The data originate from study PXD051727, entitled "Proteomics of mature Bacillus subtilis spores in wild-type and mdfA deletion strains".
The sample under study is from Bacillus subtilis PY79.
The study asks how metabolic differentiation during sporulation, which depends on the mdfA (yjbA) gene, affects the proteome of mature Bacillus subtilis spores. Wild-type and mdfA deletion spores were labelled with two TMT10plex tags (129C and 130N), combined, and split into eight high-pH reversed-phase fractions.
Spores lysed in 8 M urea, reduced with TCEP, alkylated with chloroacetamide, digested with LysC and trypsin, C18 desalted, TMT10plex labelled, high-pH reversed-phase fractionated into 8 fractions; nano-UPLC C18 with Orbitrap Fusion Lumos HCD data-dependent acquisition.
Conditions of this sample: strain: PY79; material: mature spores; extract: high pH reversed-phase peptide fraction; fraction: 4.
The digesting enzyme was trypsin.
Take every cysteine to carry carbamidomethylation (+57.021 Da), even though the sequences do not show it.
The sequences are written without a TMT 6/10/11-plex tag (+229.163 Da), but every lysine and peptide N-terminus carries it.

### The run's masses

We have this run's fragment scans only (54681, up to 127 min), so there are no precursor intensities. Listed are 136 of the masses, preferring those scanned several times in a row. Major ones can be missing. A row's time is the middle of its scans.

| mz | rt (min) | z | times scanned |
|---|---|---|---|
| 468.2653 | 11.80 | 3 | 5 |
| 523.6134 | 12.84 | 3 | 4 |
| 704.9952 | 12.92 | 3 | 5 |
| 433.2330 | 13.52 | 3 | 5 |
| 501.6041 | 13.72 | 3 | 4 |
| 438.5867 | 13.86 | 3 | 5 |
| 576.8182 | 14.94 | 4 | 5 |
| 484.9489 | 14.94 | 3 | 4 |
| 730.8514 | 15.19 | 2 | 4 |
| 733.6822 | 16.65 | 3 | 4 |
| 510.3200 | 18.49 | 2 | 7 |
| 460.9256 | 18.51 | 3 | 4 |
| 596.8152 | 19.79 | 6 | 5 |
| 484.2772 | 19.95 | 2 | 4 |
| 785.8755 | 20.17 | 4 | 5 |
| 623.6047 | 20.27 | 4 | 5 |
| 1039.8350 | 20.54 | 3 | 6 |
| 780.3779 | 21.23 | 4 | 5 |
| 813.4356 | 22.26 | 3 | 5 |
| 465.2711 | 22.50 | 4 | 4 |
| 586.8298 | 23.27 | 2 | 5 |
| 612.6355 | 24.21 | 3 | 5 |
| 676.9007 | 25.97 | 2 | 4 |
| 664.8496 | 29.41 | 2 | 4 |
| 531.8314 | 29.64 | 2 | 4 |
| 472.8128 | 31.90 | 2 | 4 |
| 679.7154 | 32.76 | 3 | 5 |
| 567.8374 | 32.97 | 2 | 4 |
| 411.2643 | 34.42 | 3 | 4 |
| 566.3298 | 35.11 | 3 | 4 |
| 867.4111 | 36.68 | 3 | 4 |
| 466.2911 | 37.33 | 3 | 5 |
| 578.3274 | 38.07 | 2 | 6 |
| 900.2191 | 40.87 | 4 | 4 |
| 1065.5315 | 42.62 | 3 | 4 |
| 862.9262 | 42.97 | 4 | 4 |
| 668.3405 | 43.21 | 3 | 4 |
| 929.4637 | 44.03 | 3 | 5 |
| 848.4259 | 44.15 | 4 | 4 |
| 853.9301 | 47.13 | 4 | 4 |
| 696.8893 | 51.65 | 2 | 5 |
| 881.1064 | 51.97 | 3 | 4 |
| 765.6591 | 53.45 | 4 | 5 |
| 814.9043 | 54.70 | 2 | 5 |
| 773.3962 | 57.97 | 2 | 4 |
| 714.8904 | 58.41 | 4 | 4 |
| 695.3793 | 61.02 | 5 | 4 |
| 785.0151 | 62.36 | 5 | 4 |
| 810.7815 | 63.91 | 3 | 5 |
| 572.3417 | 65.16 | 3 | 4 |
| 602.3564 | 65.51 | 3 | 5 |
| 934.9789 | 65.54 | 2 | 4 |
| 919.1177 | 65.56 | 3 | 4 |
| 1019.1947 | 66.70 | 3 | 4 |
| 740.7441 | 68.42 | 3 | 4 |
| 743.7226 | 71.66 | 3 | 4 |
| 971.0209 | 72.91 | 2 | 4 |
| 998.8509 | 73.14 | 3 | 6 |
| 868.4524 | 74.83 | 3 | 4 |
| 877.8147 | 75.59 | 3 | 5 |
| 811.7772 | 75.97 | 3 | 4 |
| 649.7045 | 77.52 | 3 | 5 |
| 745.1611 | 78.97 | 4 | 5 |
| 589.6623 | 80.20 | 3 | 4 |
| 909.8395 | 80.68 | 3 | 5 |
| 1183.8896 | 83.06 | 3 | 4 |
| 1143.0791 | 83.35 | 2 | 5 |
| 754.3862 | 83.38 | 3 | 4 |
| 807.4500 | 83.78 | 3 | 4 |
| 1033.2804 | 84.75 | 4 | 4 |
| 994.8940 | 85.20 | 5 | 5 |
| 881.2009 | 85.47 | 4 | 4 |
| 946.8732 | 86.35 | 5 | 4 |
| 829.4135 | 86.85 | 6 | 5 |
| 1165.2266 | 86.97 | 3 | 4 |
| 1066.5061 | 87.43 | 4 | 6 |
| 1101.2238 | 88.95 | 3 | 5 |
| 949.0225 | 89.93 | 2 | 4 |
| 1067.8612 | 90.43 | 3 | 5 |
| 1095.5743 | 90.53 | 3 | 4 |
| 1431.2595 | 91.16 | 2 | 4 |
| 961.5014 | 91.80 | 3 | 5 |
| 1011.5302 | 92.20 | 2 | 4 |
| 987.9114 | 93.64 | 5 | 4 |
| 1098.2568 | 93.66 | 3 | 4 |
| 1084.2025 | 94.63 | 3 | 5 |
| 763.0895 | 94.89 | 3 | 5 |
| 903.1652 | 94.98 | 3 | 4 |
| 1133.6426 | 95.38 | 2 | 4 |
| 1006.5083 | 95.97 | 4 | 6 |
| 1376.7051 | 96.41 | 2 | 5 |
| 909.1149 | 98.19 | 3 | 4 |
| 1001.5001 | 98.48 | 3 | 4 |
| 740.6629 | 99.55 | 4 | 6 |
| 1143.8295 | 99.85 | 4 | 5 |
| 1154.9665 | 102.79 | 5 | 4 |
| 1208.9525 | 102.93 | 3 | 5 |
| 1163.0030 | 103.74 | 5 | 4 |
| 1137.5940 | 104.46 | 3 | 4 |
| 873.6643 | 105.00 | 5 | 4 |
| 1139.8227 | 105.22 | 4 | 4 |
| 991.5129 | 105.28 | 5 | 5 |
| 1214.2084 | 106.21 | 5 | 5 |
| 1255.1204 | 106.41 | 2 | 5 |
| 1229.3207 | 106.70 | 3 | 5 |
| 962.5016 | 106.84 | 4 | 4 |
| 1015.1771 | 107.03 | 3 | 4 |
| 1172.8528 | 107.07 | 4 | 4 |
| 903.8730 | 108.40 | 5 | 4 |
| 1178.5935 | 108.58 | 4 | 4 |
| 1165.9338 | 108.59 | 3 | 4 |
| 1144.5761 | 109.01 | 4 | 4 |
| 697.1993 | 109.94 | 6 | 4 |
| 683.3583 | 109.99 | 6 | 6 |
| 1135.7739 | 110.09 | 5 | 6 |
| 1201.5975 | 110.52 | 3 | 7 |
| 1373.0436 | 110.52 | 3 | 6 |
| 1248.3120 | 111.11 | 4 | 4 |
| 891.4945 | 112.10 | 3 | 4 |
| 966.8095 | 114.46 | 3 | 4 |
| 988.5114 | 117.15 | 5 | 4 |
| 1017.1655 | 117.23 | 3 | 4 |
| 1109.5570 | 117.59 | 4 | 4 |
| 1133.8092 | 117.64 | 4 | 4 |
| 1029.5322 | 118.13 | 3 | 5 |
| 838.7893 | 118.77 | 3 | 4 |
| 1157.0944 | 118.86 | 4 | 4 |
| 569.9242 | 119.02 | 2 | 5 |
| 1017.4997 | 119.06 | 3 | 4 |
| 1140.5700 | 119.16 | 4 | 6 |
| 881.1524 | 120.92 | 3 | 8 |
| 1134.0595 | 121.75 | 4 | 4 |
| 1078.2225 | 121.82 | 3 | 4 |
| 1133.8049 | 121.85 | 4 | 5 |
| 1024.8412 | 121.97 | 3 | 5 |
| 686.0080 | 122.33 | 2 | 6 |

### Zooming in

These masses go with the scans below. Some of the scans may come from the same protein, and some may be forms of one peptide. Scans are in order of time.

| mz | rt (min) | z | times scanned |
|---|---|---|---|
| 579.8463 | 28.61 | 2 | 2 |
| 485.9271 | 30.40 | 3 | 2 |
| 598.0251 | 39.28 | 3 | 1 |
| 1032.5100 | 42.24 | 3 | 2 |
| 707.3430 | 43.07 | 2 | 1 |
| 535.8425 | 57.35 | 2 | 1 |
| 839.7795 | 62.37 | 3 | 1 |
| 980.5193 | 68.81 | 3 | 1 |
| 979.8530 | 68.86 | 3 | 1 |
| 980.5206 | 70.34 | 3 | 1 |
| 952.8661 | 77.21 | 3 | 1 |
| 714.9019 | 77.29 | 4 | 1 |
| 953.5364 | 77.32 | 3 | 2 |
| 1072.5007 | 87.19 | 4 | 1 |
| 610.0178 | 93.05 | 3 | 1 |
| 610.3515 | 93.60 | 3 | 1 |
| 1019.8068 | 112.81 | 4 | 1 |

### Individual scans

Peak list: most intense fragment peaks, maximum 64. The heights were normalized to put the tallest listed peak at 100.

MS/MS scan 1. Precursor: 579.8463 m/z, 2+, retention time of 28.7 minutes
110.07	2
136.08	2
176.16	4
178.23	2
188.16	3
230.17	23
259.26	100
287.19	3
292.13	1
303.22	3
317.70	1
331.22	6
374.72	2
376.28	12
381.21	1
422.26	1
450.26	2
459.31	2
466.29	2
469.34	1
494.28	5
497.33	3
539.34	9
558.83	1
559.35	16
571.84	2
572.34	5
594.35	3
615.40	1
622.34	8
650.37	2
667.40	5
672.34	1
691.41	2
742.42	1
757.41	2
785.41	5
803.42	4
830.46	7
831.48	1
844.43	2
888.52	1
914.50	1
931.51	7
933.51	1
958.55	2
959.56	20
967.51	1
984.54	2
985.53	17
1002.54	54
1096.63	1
First choice: unassigned

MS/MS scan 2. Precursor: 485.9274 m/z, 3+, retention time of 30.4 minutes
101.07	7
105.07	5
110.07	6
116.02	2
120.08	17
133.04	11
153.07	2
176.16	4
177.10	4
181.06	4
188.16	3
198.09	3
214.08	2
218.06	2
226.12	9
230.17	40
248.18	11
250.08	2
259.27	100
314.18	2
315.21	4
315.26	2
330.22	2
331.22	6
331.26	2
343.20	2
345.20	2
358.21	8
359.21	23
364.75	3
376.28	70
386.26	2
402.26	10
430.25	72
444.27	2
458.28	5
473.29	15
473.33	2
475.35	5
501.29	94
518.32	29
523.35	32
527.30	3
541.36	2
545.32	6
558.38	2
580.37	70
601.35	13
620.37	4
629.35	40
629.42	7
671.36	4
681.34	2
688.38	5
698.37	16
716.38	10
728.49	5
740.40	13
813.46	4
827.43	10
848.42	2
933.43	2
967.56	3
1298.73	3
First choice: EAAQSCGFK
ID confidence: high
Next best: nothing close
Protein: Aspartate aminotransferase (aspB, P53001)
Assigned peaks:
m/z 101.07: Imm-Q
m/z 120.08: Imm-F
m/z 133.04: Imm-C(cam)
m/z 218.06: internal CG
m/z 230.17: tag ion
m/z 331.22: a1
m/z 359.21: b1
m/z 376.28: y1
m/z 402.26: a2
m/z 430.25: b2
m/z 473.29: a3
m/z 501.29: b3
m/z 523.35: y2
m/z 580.37: y3
m/z 601.35: a4
m/z 629.35: b4
m/z 688.38: a5
m/z 698.37: b5-H2O
m/z 716.38: b5
m/z 740.40: y4
m/z 827.43: y5
m/z 933.43: b7

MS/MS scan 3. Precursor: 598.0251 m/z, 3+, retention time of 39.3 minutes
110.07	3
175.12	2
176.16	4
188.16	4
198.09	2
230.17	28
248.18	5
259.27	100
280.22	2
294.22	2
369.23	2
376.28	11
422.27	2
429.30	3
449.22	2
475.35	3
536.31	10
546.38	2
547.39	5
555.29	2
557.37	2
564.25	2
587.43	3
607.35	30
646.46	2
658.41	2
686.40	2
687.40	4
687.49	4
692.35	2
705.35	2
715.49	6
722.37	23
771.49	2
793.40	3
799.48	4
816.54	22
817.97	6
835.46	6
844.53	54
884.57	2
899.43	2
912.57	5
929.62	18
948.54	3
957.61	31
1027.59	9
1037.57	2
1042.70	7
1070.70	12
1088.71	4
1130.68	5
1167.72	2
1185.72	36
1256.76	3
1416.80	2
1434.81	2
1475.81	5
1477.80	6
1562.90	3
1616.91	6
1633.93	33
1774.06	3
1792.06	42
First choice: KQELIN(deam)ACK
ID confidence: high
Next best: nothing close
Protein: Probable N-acetyl-alpha-D-glucosaminyl L-malate deacetylase 2 (bshB2, O31857)
Assigned peaks:
m/z 230.17: tag ion
m/z 294.22: b1^2+
m/z 376.28: y1
m/z 536.31: y2
m/z 587.43: b1
m/z 607.35: y3
m/z 687.49: a2
m/z 705.35: y4-NH3
m/z 715.49: b2
m/z 722.37: y4
m/z 816.54: a3
m/z 835.46: y5
m/z 844.53: b3
m/z 929.62: a4
m/z 948.54: y6
m/z 957.61: b4
m/z 1042.70: a5
m/z 1070.70: b5
m/z 1167.72: b6-H2O
m/z 1185.72: b6
m/z 1256.76: b7
m/z 1416.80: b8
m/z 1792.06: precursor

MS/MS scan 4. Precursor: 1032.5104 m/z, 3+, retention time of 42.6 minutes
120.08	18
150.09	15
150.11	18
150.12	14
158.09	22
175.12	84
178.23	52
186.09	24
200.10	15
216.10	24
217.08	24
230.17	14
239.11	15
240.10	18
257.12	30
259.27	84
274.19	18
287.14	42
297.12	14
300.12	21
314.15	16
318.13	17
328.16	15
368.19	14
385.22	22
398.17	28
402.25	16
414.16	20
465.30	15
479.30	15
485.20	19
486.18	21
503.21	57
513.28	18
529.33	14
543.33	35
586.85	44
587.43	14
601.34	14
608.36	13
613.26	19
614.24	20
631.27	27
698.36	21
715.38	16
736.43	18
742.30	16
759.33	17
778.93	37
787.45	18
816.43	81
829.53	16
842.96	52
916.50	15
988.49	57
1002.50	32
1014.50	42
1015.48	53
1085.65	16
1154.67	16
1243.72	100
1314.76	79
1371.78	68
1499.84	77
First choice: KQLESGAADYM(ox)N(deam)GLDFDGSLFWR
ID confidence: very low
Next best: nothing close
Protein: Putative lipoprotein YerB (yerB, O34968), if the peptide is right
Assigned peaks:
m/z 120.08: Imm-F
m/z 158.09: y1-NH3
m/z 175.12: y1
m/z 230.17: tag ion
m/z 586.85: b7^2+
m/z 587.43: b1
m/z 1154.67: b7-H2O
m/z 1243.72: b8

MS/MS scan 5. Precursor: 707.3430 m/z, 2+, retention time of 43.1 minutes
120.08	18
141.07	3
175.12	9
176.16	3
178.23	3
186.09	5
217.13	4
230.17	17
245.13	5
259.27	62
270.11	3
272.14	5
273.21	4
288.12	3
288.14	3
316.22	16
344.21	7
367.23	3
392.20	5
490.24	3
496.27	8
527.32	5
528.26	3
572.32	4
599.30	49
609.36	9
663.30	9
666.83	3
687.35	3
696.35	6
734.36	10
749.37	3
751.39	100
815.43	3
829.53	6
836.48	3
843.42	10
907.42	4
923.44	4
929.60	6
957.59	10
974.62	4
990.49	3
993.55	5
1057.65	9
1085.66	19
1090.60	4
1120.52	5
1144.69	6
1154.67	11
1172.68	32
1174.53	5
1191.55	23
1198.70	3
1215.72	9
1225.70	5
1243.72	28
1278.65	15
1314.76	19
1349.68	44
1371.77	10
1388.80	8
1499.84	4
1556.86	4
First choice: NM(ox)GDPFFANR
ID confidence: high
Next best: nothing close
Protein: Probable N-acetyl-alpha-D-glucosaminyl L-malate deacetylase 2 (bshB2, O31857)
Assigned peaks:
m/z 120.08: Imm-F
m/z 175.12: y1
m/z 230.17: tag ion
m/z 270.11: internal GDP
m/z 272.14: y2-NH3
m/z 316.22: a1
m/z 344.21: b1
m/z 392.20: internal PFF
m/z 490.24: y4-NH3
m/z 599.30: b4-CH4SO
m/z 663.30: b4
m/z 696.35: b5-CH4SO
m/z 734.36: y6-NH3
m/z 751.39: y6
m/z 843.42: b6-CH4SO
m/z 907.42: b6
m/z 923.44: y8
m/z 990.49: b7-CH4SO

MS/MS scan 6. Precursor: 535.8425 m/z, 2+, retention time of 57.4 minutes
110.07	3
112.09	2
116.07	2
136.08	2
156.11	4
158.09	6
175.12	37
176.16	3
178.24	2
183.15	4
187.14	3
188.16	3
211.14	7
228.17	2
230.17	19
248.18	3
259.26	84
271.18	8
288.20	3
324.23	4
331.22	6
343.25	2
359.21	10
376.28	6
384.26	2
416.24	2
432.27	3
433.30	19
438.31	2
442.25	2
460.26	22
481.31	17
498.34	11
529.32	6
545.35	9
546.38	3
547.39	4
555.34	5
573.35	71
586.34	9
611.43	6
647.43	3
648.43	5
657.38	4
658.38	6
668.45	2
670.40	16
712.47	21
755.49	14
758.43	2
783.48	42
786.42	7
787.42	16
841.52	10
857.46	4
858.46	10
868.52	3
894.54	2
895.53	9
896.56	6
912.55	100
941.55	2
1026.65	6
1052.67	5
First choice: ETLPLLR
ID confidence: high
Next best: nothing close
Protein: Probable N-acetyl-alpha-D-glucosaminyl L-malate deacetylase 2 (bshB2, O31857)
Assigned peaks:
m/z 112.09: Imm-R-NH3
m/z 158.09: y1-NH3
m/z 175.12: y1
m/z 183.15: internal LP-CO
m/z 211.14: internal LP
m/z 230.17: tag ion
m/z 271.18: y2-NH3
m/z 288.20: y2
m/z 324.23: internal LPL
m/z 331.22: a1
m/z 359.21: b1
m/z 384.26: y3-NH3
m/z 432.27: a2
m/z 442.25: b2-H2O
m/z 460.26: b2
m/z 481.31: y4-NH3
m/z 498.34: y4
m/z 545.35: a3
m/z 555.34: b3-H2O
m/z 573.35: b3
m/z 611.43: y5
m/z 670.40: b4
m/z 712.47: y6
m/z 755.49: a5
m/z 783.48: b5
Another precursor seems to contribute: LQDAEAVTIGK (3+, m/z 534.99): y1 376.28, y2 433.30, y3 546.38, b3 586.34, y4 647.43, b4 657.38, b5 786.42, b6 857.46

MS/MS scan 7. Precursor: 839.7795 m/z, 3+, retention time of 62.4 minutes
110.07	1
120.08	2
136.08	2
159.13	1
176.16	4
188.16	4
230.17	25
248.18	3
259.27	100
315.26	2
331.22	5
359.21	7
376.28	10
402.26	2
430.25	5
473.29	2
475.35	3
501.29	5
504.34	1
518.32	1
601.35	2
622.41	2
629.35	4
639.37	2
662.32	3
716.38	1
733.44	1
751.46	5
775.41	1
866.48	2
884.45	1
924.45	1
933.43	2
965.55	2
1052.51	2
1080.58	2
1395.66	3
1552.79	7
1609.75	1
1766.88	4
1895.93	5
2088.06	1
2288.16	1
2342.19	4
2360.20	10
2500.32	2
Against scan 2, the neutral mass is about 1061.56 Da heavier. Shared peaks include scan 2's b1, b2, b3, b4, b5, b7 and y1.
First choice: EAAQSCGFKDVDEFVK
ID confidence: high
Next best: nothing close
Protein: Aspartate aminotransferase (aspB, P53001)
Assigned peaks:
m/z 120.08: Imm-F
m/z 230.17: tag ion
m/z 331.22: a1
m/z 359.21: b1
m/z 376.28: y1
m/z 402.26: a2
m/z 430.25: b2
m/z 473.29: a3
m/z 475.35: y2
m/z 501.29: b3
m/z 601.35: a4
m/z 622.41: y3
m/z 629.35: b4
m/z 716.38: b5
m/z 733.44: y4-H2O
m/z 751.46: y4
m/z 866.48: y5
m/z 933.43: b7
m/z 965.55: y6
m/z 1080.58: y7
m/z 1552.79: b10
m/z 1766.88: b12
m/z 1895.93: b13

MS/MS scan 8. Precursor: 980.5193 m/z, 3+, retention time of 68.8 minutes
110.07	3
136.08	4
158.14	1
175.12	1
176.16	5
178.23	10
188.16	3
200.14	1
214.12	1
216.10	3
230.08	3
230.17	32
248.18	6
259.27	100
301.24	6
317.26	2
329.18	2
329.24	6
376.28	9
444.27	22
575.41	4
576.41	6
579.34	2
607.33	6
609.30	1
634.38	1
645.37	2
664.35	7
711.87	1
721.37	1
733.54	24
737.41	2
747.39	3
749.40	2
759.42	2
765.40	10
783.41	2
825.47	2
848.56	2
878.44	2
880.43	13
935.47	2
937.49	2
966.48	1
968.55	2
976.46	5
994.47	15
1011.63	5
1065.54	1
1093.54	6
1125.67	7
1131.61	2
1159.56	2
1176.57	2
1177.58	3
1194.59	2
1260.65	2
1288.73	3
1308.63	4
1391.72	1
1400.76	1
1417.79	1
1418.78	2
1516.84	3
First choice: VDYGTN(deam)NVTNLVEYNYDKK picked at isotope +2
ID confidence: fairly high
Next best: VDYGTNN(deam)VTNLVEYNYDKK picked at isotope +2, very low
Protein: Putative lipoprotein YerB (yerB, O34968)
Assigned peaks (top candidate):
m/z 136.08: Imm-Y
m/z 214.12: internal NV
m/z 216.10: internal TN
m/z 230.08: internal N(deam)N
m/z 230.17: tag ion
m/z 301.24: a1
m/z 329.18: internal TNL
m/z 329.24: b1
m/z 376.28: y1
m/z 444.27: b2
m/z 579.34: a3
m/z 607.33: b3
m/z 664.35: b4
m/z 733.54: y2
m/z 737.41: a5
m/z 747.39: b5-H2O
m/z 765.40: b5
m/z 848.56: y3
m/z 880.43: b6
m/z 966.48: a7
m/z 976.46: b7-H2O
m/z 994.47: b7
m/z 1011.63: y4
m/z 1065.54: a8
m/z 1093.54: b8
m/z 1125.67: y5
m/z 1176.57: b9-H2O
m/z 1177.58: b9-H2O isotope
m/z 1194.59: b9
m/z 1288.73: y6
m/z 1308.63: b10
m/z 1417.79: y7
m/z 1418.78: y7 isotope
m/z 1516.84: y8

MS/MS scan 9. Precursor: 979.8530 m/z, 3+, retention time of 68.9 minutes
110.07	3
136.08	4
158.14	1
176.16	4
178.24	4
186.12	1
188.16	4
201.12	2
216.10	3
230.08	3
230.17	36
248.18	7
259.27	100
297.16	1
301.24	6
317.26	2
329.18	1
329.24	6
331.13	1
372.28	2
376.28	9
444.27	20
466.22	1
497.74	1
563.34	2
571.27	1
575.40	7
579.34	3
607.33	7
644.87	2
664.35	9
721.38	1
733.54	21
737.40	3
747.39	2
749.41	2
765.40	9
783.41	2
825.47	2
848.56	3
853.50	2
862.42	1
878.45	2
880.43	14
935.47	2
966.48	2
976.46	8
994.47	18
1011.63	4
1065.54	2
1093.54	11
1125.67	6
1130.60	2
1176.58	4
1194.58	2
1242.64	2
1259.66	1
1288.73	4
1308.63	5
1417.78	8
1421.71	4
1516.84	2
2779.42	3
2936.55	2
First choice: VDYGTN(deam)NVTNLVEYNYDKK
ID confidence: high
Next best: nothing close
Protein: Putative lipoprotein YerB (yerB, O34968)
Assigned peaks:
m/z 136.08: Imm-Y
m/z 201.12: internal VT
m/z 216.10: internal TN
m/z 230.08: internal N(deam)N
m/z 230.17: tag ion
m/z 301.24: a1
m/z 329.18: internal TNL
m/z 329.24: b1
m/z 331.13: internal TN(deam)N
m/z 376.28: y1
m/z 444.27: b2
m/z 563.34: y5^2+
m/z 579.34: a3
m/z 607.33: b3
m/z 644.87: y6^2+
m/z 664.35: b4
m/z 733.54: y2
m/z 737.40: a5
m/z 747.39: b5-H2O
m/z 765.40: b5
m/z 848.56: y3
m/z 862.42: b6-H2O
m/z 880.43: b6
m/z 966.48: a7
m/z 976.46: b7-H2O
m/z 994.47: b7
m/z 1011.63: y4
m/z 1065.54: a8
m/z 1093.54: b8
m/z 1125.67: y5
m/z 1176.58: b9-H2O
m/z 1194.58: b9
m/z 1288.73: y6
m/z 1308.63: b10
m/z 1417.78: y7
m/z 1421.71: b11
m/z 1516.84: y8

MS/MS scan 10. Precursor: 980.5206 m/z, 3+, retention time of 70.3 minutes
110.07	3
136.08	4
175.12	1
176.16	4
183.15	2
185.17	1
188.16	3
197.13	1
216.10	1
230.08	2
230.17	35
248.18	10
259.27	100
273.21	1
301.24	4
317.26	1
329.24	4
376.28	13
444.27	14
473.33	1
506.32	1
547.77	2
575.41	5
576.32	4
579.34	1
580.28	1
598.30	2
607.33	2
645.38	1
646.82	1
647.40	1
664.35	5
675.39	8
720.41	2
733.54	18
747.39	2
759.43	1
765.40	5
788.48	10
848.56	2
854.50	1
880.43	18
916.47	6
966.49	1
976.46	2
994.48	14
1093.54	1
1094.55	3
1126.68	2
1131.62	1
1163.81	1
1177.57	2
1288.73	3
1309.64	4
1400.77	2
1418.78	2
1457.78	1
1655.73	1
First choice: VDYGTN(deam)NVTNLVEYNYDKK picked at isotope +2
ID confidence: fairly high
Next best: VDYGTNN(deam)VTNLVEYNYDKK picked at isotope +2, very low
Protein: Putative lipoprotein YerB (yerB, O34968)
Assigned peaks (top candidate):
m/z 136.08: Imm-Y
m/z 230.17: tag ion
m/z 301.24: a1
m/z 329.24: b1
m/z 376.28: y1
m/z 444.27: b2
m/z 506.32: y4^2+
m/z 579.34: a3
m/z 607.33: b3
m/z 664.35: b4
m/z 733.54: y2
m/z 747.39: b5-H2O
m/z 765.40: b5
m/z 848.56: y3
m/z 880.43: b6
m/z 976.46: b7-H2O
m/z 994.48: b7
m/z 1093.54: b8
m/z 1094.55: b8 isotope
m/z 1177.57: b9-NH3
m/z 1288.73: y6

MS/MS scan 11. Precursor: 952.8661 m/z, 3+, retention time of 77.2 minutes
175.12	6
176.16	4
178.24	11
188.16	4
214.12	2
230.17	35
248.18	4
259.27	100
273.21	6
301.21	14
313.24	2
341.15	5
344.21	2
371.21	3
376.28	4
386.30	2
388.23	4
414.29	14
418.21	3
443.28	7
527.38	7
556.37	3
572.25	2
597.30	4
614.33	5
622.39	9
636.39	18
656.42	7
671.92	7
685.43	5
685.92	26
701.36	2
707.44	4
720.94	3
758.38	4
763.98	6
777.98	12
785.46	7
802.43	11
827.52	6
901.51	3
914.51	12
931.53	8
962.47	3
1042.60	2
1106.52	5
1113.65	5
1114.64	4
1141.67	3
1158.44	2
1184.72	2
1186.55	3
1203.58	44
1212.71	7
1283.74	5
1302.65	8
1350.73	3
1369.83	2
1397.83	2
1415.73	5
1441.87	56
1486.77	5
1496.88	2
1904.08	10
First choice: ALLEEEKVAIVPGSGFGSPENVR
ID confidence: high
Next best: nothing close
Protein: Aspartate aminotransferase (aspB, P53001)
Assigned peaks:
m/z 175.12: y1
m/z 214.12: internal NV
m/z 230.17: tag ion
m/z 273.21: a1
m/z 301.21: b1
m/z 341.15: internal PEN
m/z 371.21: y3-NH3
m/z 386.30: a2
m/z 388.23: y3
m/z 414.29: b2
m/z 527.38: b3
m/z 597.30: y5-NH3
m/z 614.33: y5
m/z 636.39: b7^2+
m/z 656.42: b4
m/z 685.92: b8^2+
m/z 701.36: y6
m/z 758.38: y7
m/z 777.98: b10^2+
m/z 785.46: b5
m/z 827.52: b11^2+
m/z 914.51: b6
m/z 962.47: y9
m/z 1106.52: y11
m/z 1186.55: y12-NH3
m/z 1203.58: y12
m/z 1302.65: y13
m/z 1415.73: y14
m/z 1441.87: b9
m/z 1486.77: y15

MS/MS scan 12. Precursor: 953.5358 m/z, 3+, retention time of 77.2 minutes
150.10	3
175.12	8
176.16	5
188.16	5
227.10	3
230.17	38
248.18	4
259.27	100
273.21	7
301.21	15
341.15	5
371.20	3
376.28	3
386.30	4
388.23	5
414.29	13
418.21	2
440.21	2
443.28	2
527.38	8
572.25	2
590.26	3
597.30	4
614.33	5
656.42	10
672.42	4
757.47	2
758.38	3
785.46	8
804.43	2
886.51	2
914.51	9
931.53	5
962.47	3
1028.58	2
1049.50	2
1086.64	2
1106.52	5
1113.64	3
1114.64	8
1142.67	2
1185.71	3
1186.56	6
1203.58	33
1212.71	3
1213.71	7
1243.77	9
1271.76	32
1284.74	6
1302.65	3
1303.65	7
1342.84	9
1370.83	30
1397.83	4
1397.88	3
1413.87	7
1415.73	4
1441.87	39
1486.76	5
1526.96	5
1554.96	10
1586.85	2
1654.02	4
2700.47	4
First choice: ALLEEEKVAIVPGSGFGSPENVR picked at isotope +2
ID confidence: high
Next best: nothing close
Protein: Aspartate aminotransferase (aspB, P53001)
Assigned peaks:
m/z 175.12: y1
m/z 227.10: internal PE
m/z 230.17: tag ion
m/z 273.21: a1
m/z 301.21: b1
m/z 341.15: internal PEN
m/z 371.20: y3-NH3
m/z 386.30: a2
m/z 388.23: y3
m/z 414.29: b2
m/z 440.21: internal PENV
m/z 527.38: b3
m/z 597.30: y5-NH3
m/z 614.33: y5
m/z 656.42: b4
m/z 757.47: a5
m/z 758.38: y7
m/z 785.46: b5
m/z 886.51: a6
m/z 914.51: b6
m/z 962.47: y9
m/z 1049.50: y10
m/z 1106.52: y11
m/z 1186.56: y12-NH3
m/z 1203.58: y12
m/z 1243.77: a7
m/z 1271.76: b7
m/z 1302.65: y13
m/z 1303.65: y13 isotope
m/z 1342.84: a8
m/z 1370.83: b8
m/z 1413.87: a9
m/z 1415.73: y14
m/z 1441.87: b9
m/z 1486.76: y15
m/z 1526.96: a10
m/z 1554.96: b10
m/z 1654.02: b11

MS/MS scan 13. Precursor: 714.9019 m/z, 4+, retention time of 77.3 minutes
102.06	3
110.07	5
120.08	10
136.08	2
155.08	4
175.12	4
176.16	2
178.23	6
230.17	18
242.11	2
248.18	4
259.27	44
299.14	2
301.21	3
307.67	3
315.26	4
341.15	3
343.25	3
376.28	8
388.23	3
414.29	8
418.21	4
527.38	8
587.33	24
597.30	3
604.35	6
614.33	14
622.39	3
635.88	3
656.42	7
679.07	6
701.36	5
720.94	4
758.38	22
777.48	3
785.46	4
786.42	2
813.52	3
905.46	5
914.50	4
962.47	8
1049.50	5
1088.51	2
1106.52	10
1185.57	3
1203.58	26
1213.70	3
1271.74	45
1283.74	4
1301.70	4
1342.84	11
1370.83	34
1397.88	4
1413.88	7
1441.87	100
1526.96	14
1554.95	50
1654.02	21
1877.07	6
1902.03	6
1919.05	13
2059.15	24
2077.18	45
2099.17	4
The same neutral mass as scan 11, in a different charge state and at about the same time. The peaks in common include that scan's y1, y3, y5, y6, y7, y9, y11 and y12.
First choice: ALLEEEKVAIVPGSGFGSPENVR
ID confidence: high
Next best: nothing close
Protein: Aspartate aminotransferase (aspB, P53001)
Assigned peaks:
m/z 102.06: Imm-E
m/z 120.08: Imm-F
m/z 155.08: internal PG
m/z 175.12: y1
m/z 230.17: tag ion
m/z 242.11: internal PGS
m/z 299.14: internal PGSG
m/z 301.21: b1
m/z 307.67: y5^2+
m/z 341.15: internal PEN
m/z 388.23: y3
m/z 414.29: b2
m/z 527.38: b3
m/z 597.30: y5-NH3
m/z 614.33: y5
m/z 656.42: b4
m/z 701.36: y6
m/z 758.38: y7
m/z 785.46: b5
m/z 905.46: y8
m/z 914.50: b6
m/z 962.47: y9
m/z 1049.50: y10
m/z 1088.51: y11-H2O
m/z 1106.52: y11
m/z 1185.57: y12-H2O
m/z 1203.58: y12
m/z 1342.84: a8
m/z 1370.83: b8
m/z 1413.88: a9
m/z 1441.87: b9
m/z 1526.96: a10
m/z 1554.95: b10
m/z 1654.02: b11

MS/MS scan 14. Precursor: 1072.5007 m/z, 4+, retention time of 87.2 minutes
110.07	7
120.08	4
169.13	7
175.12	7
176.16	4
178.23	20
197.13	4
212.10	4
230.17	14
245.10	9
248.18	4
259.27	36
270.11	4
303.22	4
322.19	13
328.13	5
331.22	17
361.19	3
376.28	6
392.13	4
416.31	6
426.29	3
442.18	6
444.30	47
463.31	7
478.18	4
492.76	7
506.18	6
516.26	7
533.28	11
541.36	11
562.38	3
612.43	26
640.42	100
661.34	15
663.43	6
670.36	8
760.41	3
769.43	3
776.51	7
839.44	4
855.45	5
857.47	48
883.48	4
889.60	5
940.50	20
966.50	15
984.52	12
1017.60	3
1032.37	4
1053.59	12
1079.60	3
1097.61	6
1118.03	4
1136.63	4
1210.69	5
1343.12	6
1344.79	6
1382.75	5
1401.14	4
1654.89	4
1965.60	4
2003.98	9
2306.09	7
First choice: no confident match

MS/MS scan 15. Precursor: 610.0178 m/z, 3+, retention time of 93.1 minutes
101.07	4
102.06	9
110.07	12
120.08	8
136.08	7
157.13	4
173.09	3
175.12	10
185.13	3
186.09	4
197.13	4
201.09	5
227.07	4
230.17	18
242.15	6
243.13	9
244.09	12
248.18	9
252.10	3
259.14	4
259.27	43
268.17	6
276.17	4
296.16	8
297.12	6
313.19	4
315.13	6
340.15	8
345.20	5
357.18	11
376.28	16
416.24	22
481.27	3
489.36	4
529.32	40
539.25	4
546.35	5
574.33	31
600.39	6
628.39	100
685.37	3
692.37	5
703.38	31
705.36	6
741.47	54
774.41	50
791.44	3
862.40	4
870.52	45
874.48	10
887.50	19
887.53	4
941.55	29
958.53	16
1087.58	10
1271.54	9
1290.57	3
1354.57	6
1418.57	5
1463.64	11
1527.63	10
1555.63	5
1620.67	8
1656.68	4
First choice: ADIVIEALAEGQITR
ID confidence: high
Next best: nothing close
Protein: Putative lipoprotein YerB (yerB, O34968)
Assigned peaks:
m/z 101.07: Imm-Q
m/z 102.06: Imm-E
m/z 157.13: internal AL-CO
m/z 173.09: internal EA-CO
m/z 175.12: y1
m/z 185.13: internal AL
m/z 186.09: internal GQ
m/z 201.09: internal EA
m/z 230.17: tag ion
m/z 242.15: internal QI
m/z 243.13: internal IE
m/z 259.14: y2-NH3
m/z 276.17: y2
m/z 297.12: internal EGQ-H2O
m/z 315.13: internal EGQ
m/z 416.24: b2
m/z 529.32: b3
m/z 574.33: y5
m/z 600.39: a4
m/z 628.39: b4
m/z 685.37: y6-H2O
m/z 703.38: y6
m/z 741.47: b5
m/z 774.41: y7
m/z 870.52: b6
m/z 887.50: y8
m/z 941.55: b7
m/z 958.53: y9
m/z 1087.58: y10

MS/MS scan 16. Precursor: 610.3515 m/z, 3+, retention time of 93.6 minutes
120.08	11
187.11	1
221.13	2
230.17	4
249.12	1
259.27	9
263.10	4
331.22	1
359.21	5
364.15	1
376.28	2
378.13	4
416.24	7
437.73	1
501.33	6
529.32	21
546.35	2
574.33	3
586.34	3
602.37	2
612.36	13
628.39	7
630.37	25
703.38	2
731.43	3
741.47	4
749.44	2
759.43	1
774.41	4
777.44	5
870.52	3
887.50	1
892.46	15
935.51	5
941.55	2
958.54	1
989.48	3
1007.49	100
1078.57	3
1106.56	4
First choice: ADIVIEALAEGQITR picked at isotope +1
ID confidence: high
Next best: nothing close
Protein: Putative lipoprotein YerB (yerB, O34968)
Assigned peaks:
m/z 230.17: tag ion
m/z 416.24: b2
m/z 501.33: a3
m/z 529.32: b3
m/z 574.33: y5
m/z 628.39: b4
m/z 703.38: y6
m/z 741.47: b5
m/z 774.41: y7
m/z 870.52: b6
m/z 887.50: y8
m/z 941.55: b7
m/z 958.54: y9

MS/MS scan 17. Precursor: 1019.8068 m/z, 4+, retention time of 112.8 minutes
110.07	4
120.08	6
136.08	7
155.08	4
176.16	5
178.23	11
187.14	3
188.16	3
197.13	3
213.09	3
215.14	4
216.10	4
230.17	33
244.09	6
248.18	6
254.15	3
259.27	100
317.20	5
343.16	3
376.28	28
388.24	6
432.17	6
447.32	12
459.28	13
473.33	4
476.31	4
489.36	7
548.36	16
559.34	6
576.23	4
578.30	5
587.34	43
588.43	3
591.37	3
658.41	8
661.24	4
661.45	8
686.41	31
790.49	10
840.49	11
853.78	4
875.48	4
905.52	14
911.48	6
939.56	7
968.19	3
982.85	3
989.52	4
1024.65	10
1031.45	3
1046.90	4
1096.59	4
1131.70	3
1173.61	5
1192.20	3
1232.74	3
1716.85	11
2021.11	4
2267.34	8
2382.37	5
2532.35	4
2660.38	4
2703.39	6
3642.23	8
First choice: unidentified

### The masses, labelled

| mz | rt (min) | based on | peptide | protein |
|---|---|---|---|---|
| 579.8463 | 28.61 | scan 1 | not assigned | - |
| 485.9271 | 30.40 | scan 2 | EAAQSCGFK | aspB |
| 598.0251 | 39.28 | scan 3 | KQELIN(deam)ACK | bshB2 |
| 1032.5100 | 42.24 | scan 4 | KQLESGAADYM(ox)N(deam)GLDFDGSLFWR (only a guess) | yerB, if the peptide is right |
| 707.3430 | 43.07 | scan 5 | NM(ox)GDPFFANR | bshB2 |
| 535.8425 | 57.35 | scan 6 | ETLPLLR | bshB2 |
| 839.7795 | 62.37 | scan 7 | EAAQSCGFKDVDEFVK | aspB |
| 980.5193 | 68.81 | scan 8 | VDYGTN(deam)NVTNLVEYNYDKK picked at isotope +2 | yerB |
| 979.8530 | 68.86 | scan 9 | VDYGTN(deam)NVTNLVEYNYDKK | yerB |
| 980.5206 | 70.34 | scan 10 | VDYGTN(deam)NVTNLVEYNYDKK picked at isotope +2 | yerB |
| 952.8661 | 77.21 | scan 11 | ALLEEEKVAIVPGSGFGSPENVR | aspB |
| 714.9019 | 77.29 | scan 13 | ALLEEEKVAIVPGSGFGSPENVR | aspB |
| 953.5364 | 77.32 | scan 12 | ALLEEEKVAIVPGSGFGSPENVR picked at isotope +2 | aspB |
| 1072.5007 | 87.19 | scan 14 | not assigned | - |
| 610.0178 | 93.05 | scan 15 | ADIVIEALAEGQITR | yerB |
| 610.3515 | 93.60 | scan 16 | ADIVIEALAEGQITR picked at isotope +1 | yerB |
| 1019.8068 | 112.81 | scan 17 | not assigned | - |

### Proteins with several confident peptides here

- Scans 2, 7, 11, 12 and 13: 3 peptides of Aspartate aminotransferase (aspB, P53001). These scans cover residues 330-368 of its 393 residues.
- Scans 3, 5 and 6: 3 peptides of Probable N-acetyl-alpha-D-glucosaminyl L-malate deacetylase 2 (bshB2, O31857). These scans cover residues 46-71 of its 221 residues.
- Scans 8, 9, 10, 15 and 16: 2 peptides of Putative lipoprotein YerB (yerB, O34968). These scans cover residues 71-85 and 205-223 of its 331 residues. Scan 4 may belong here too.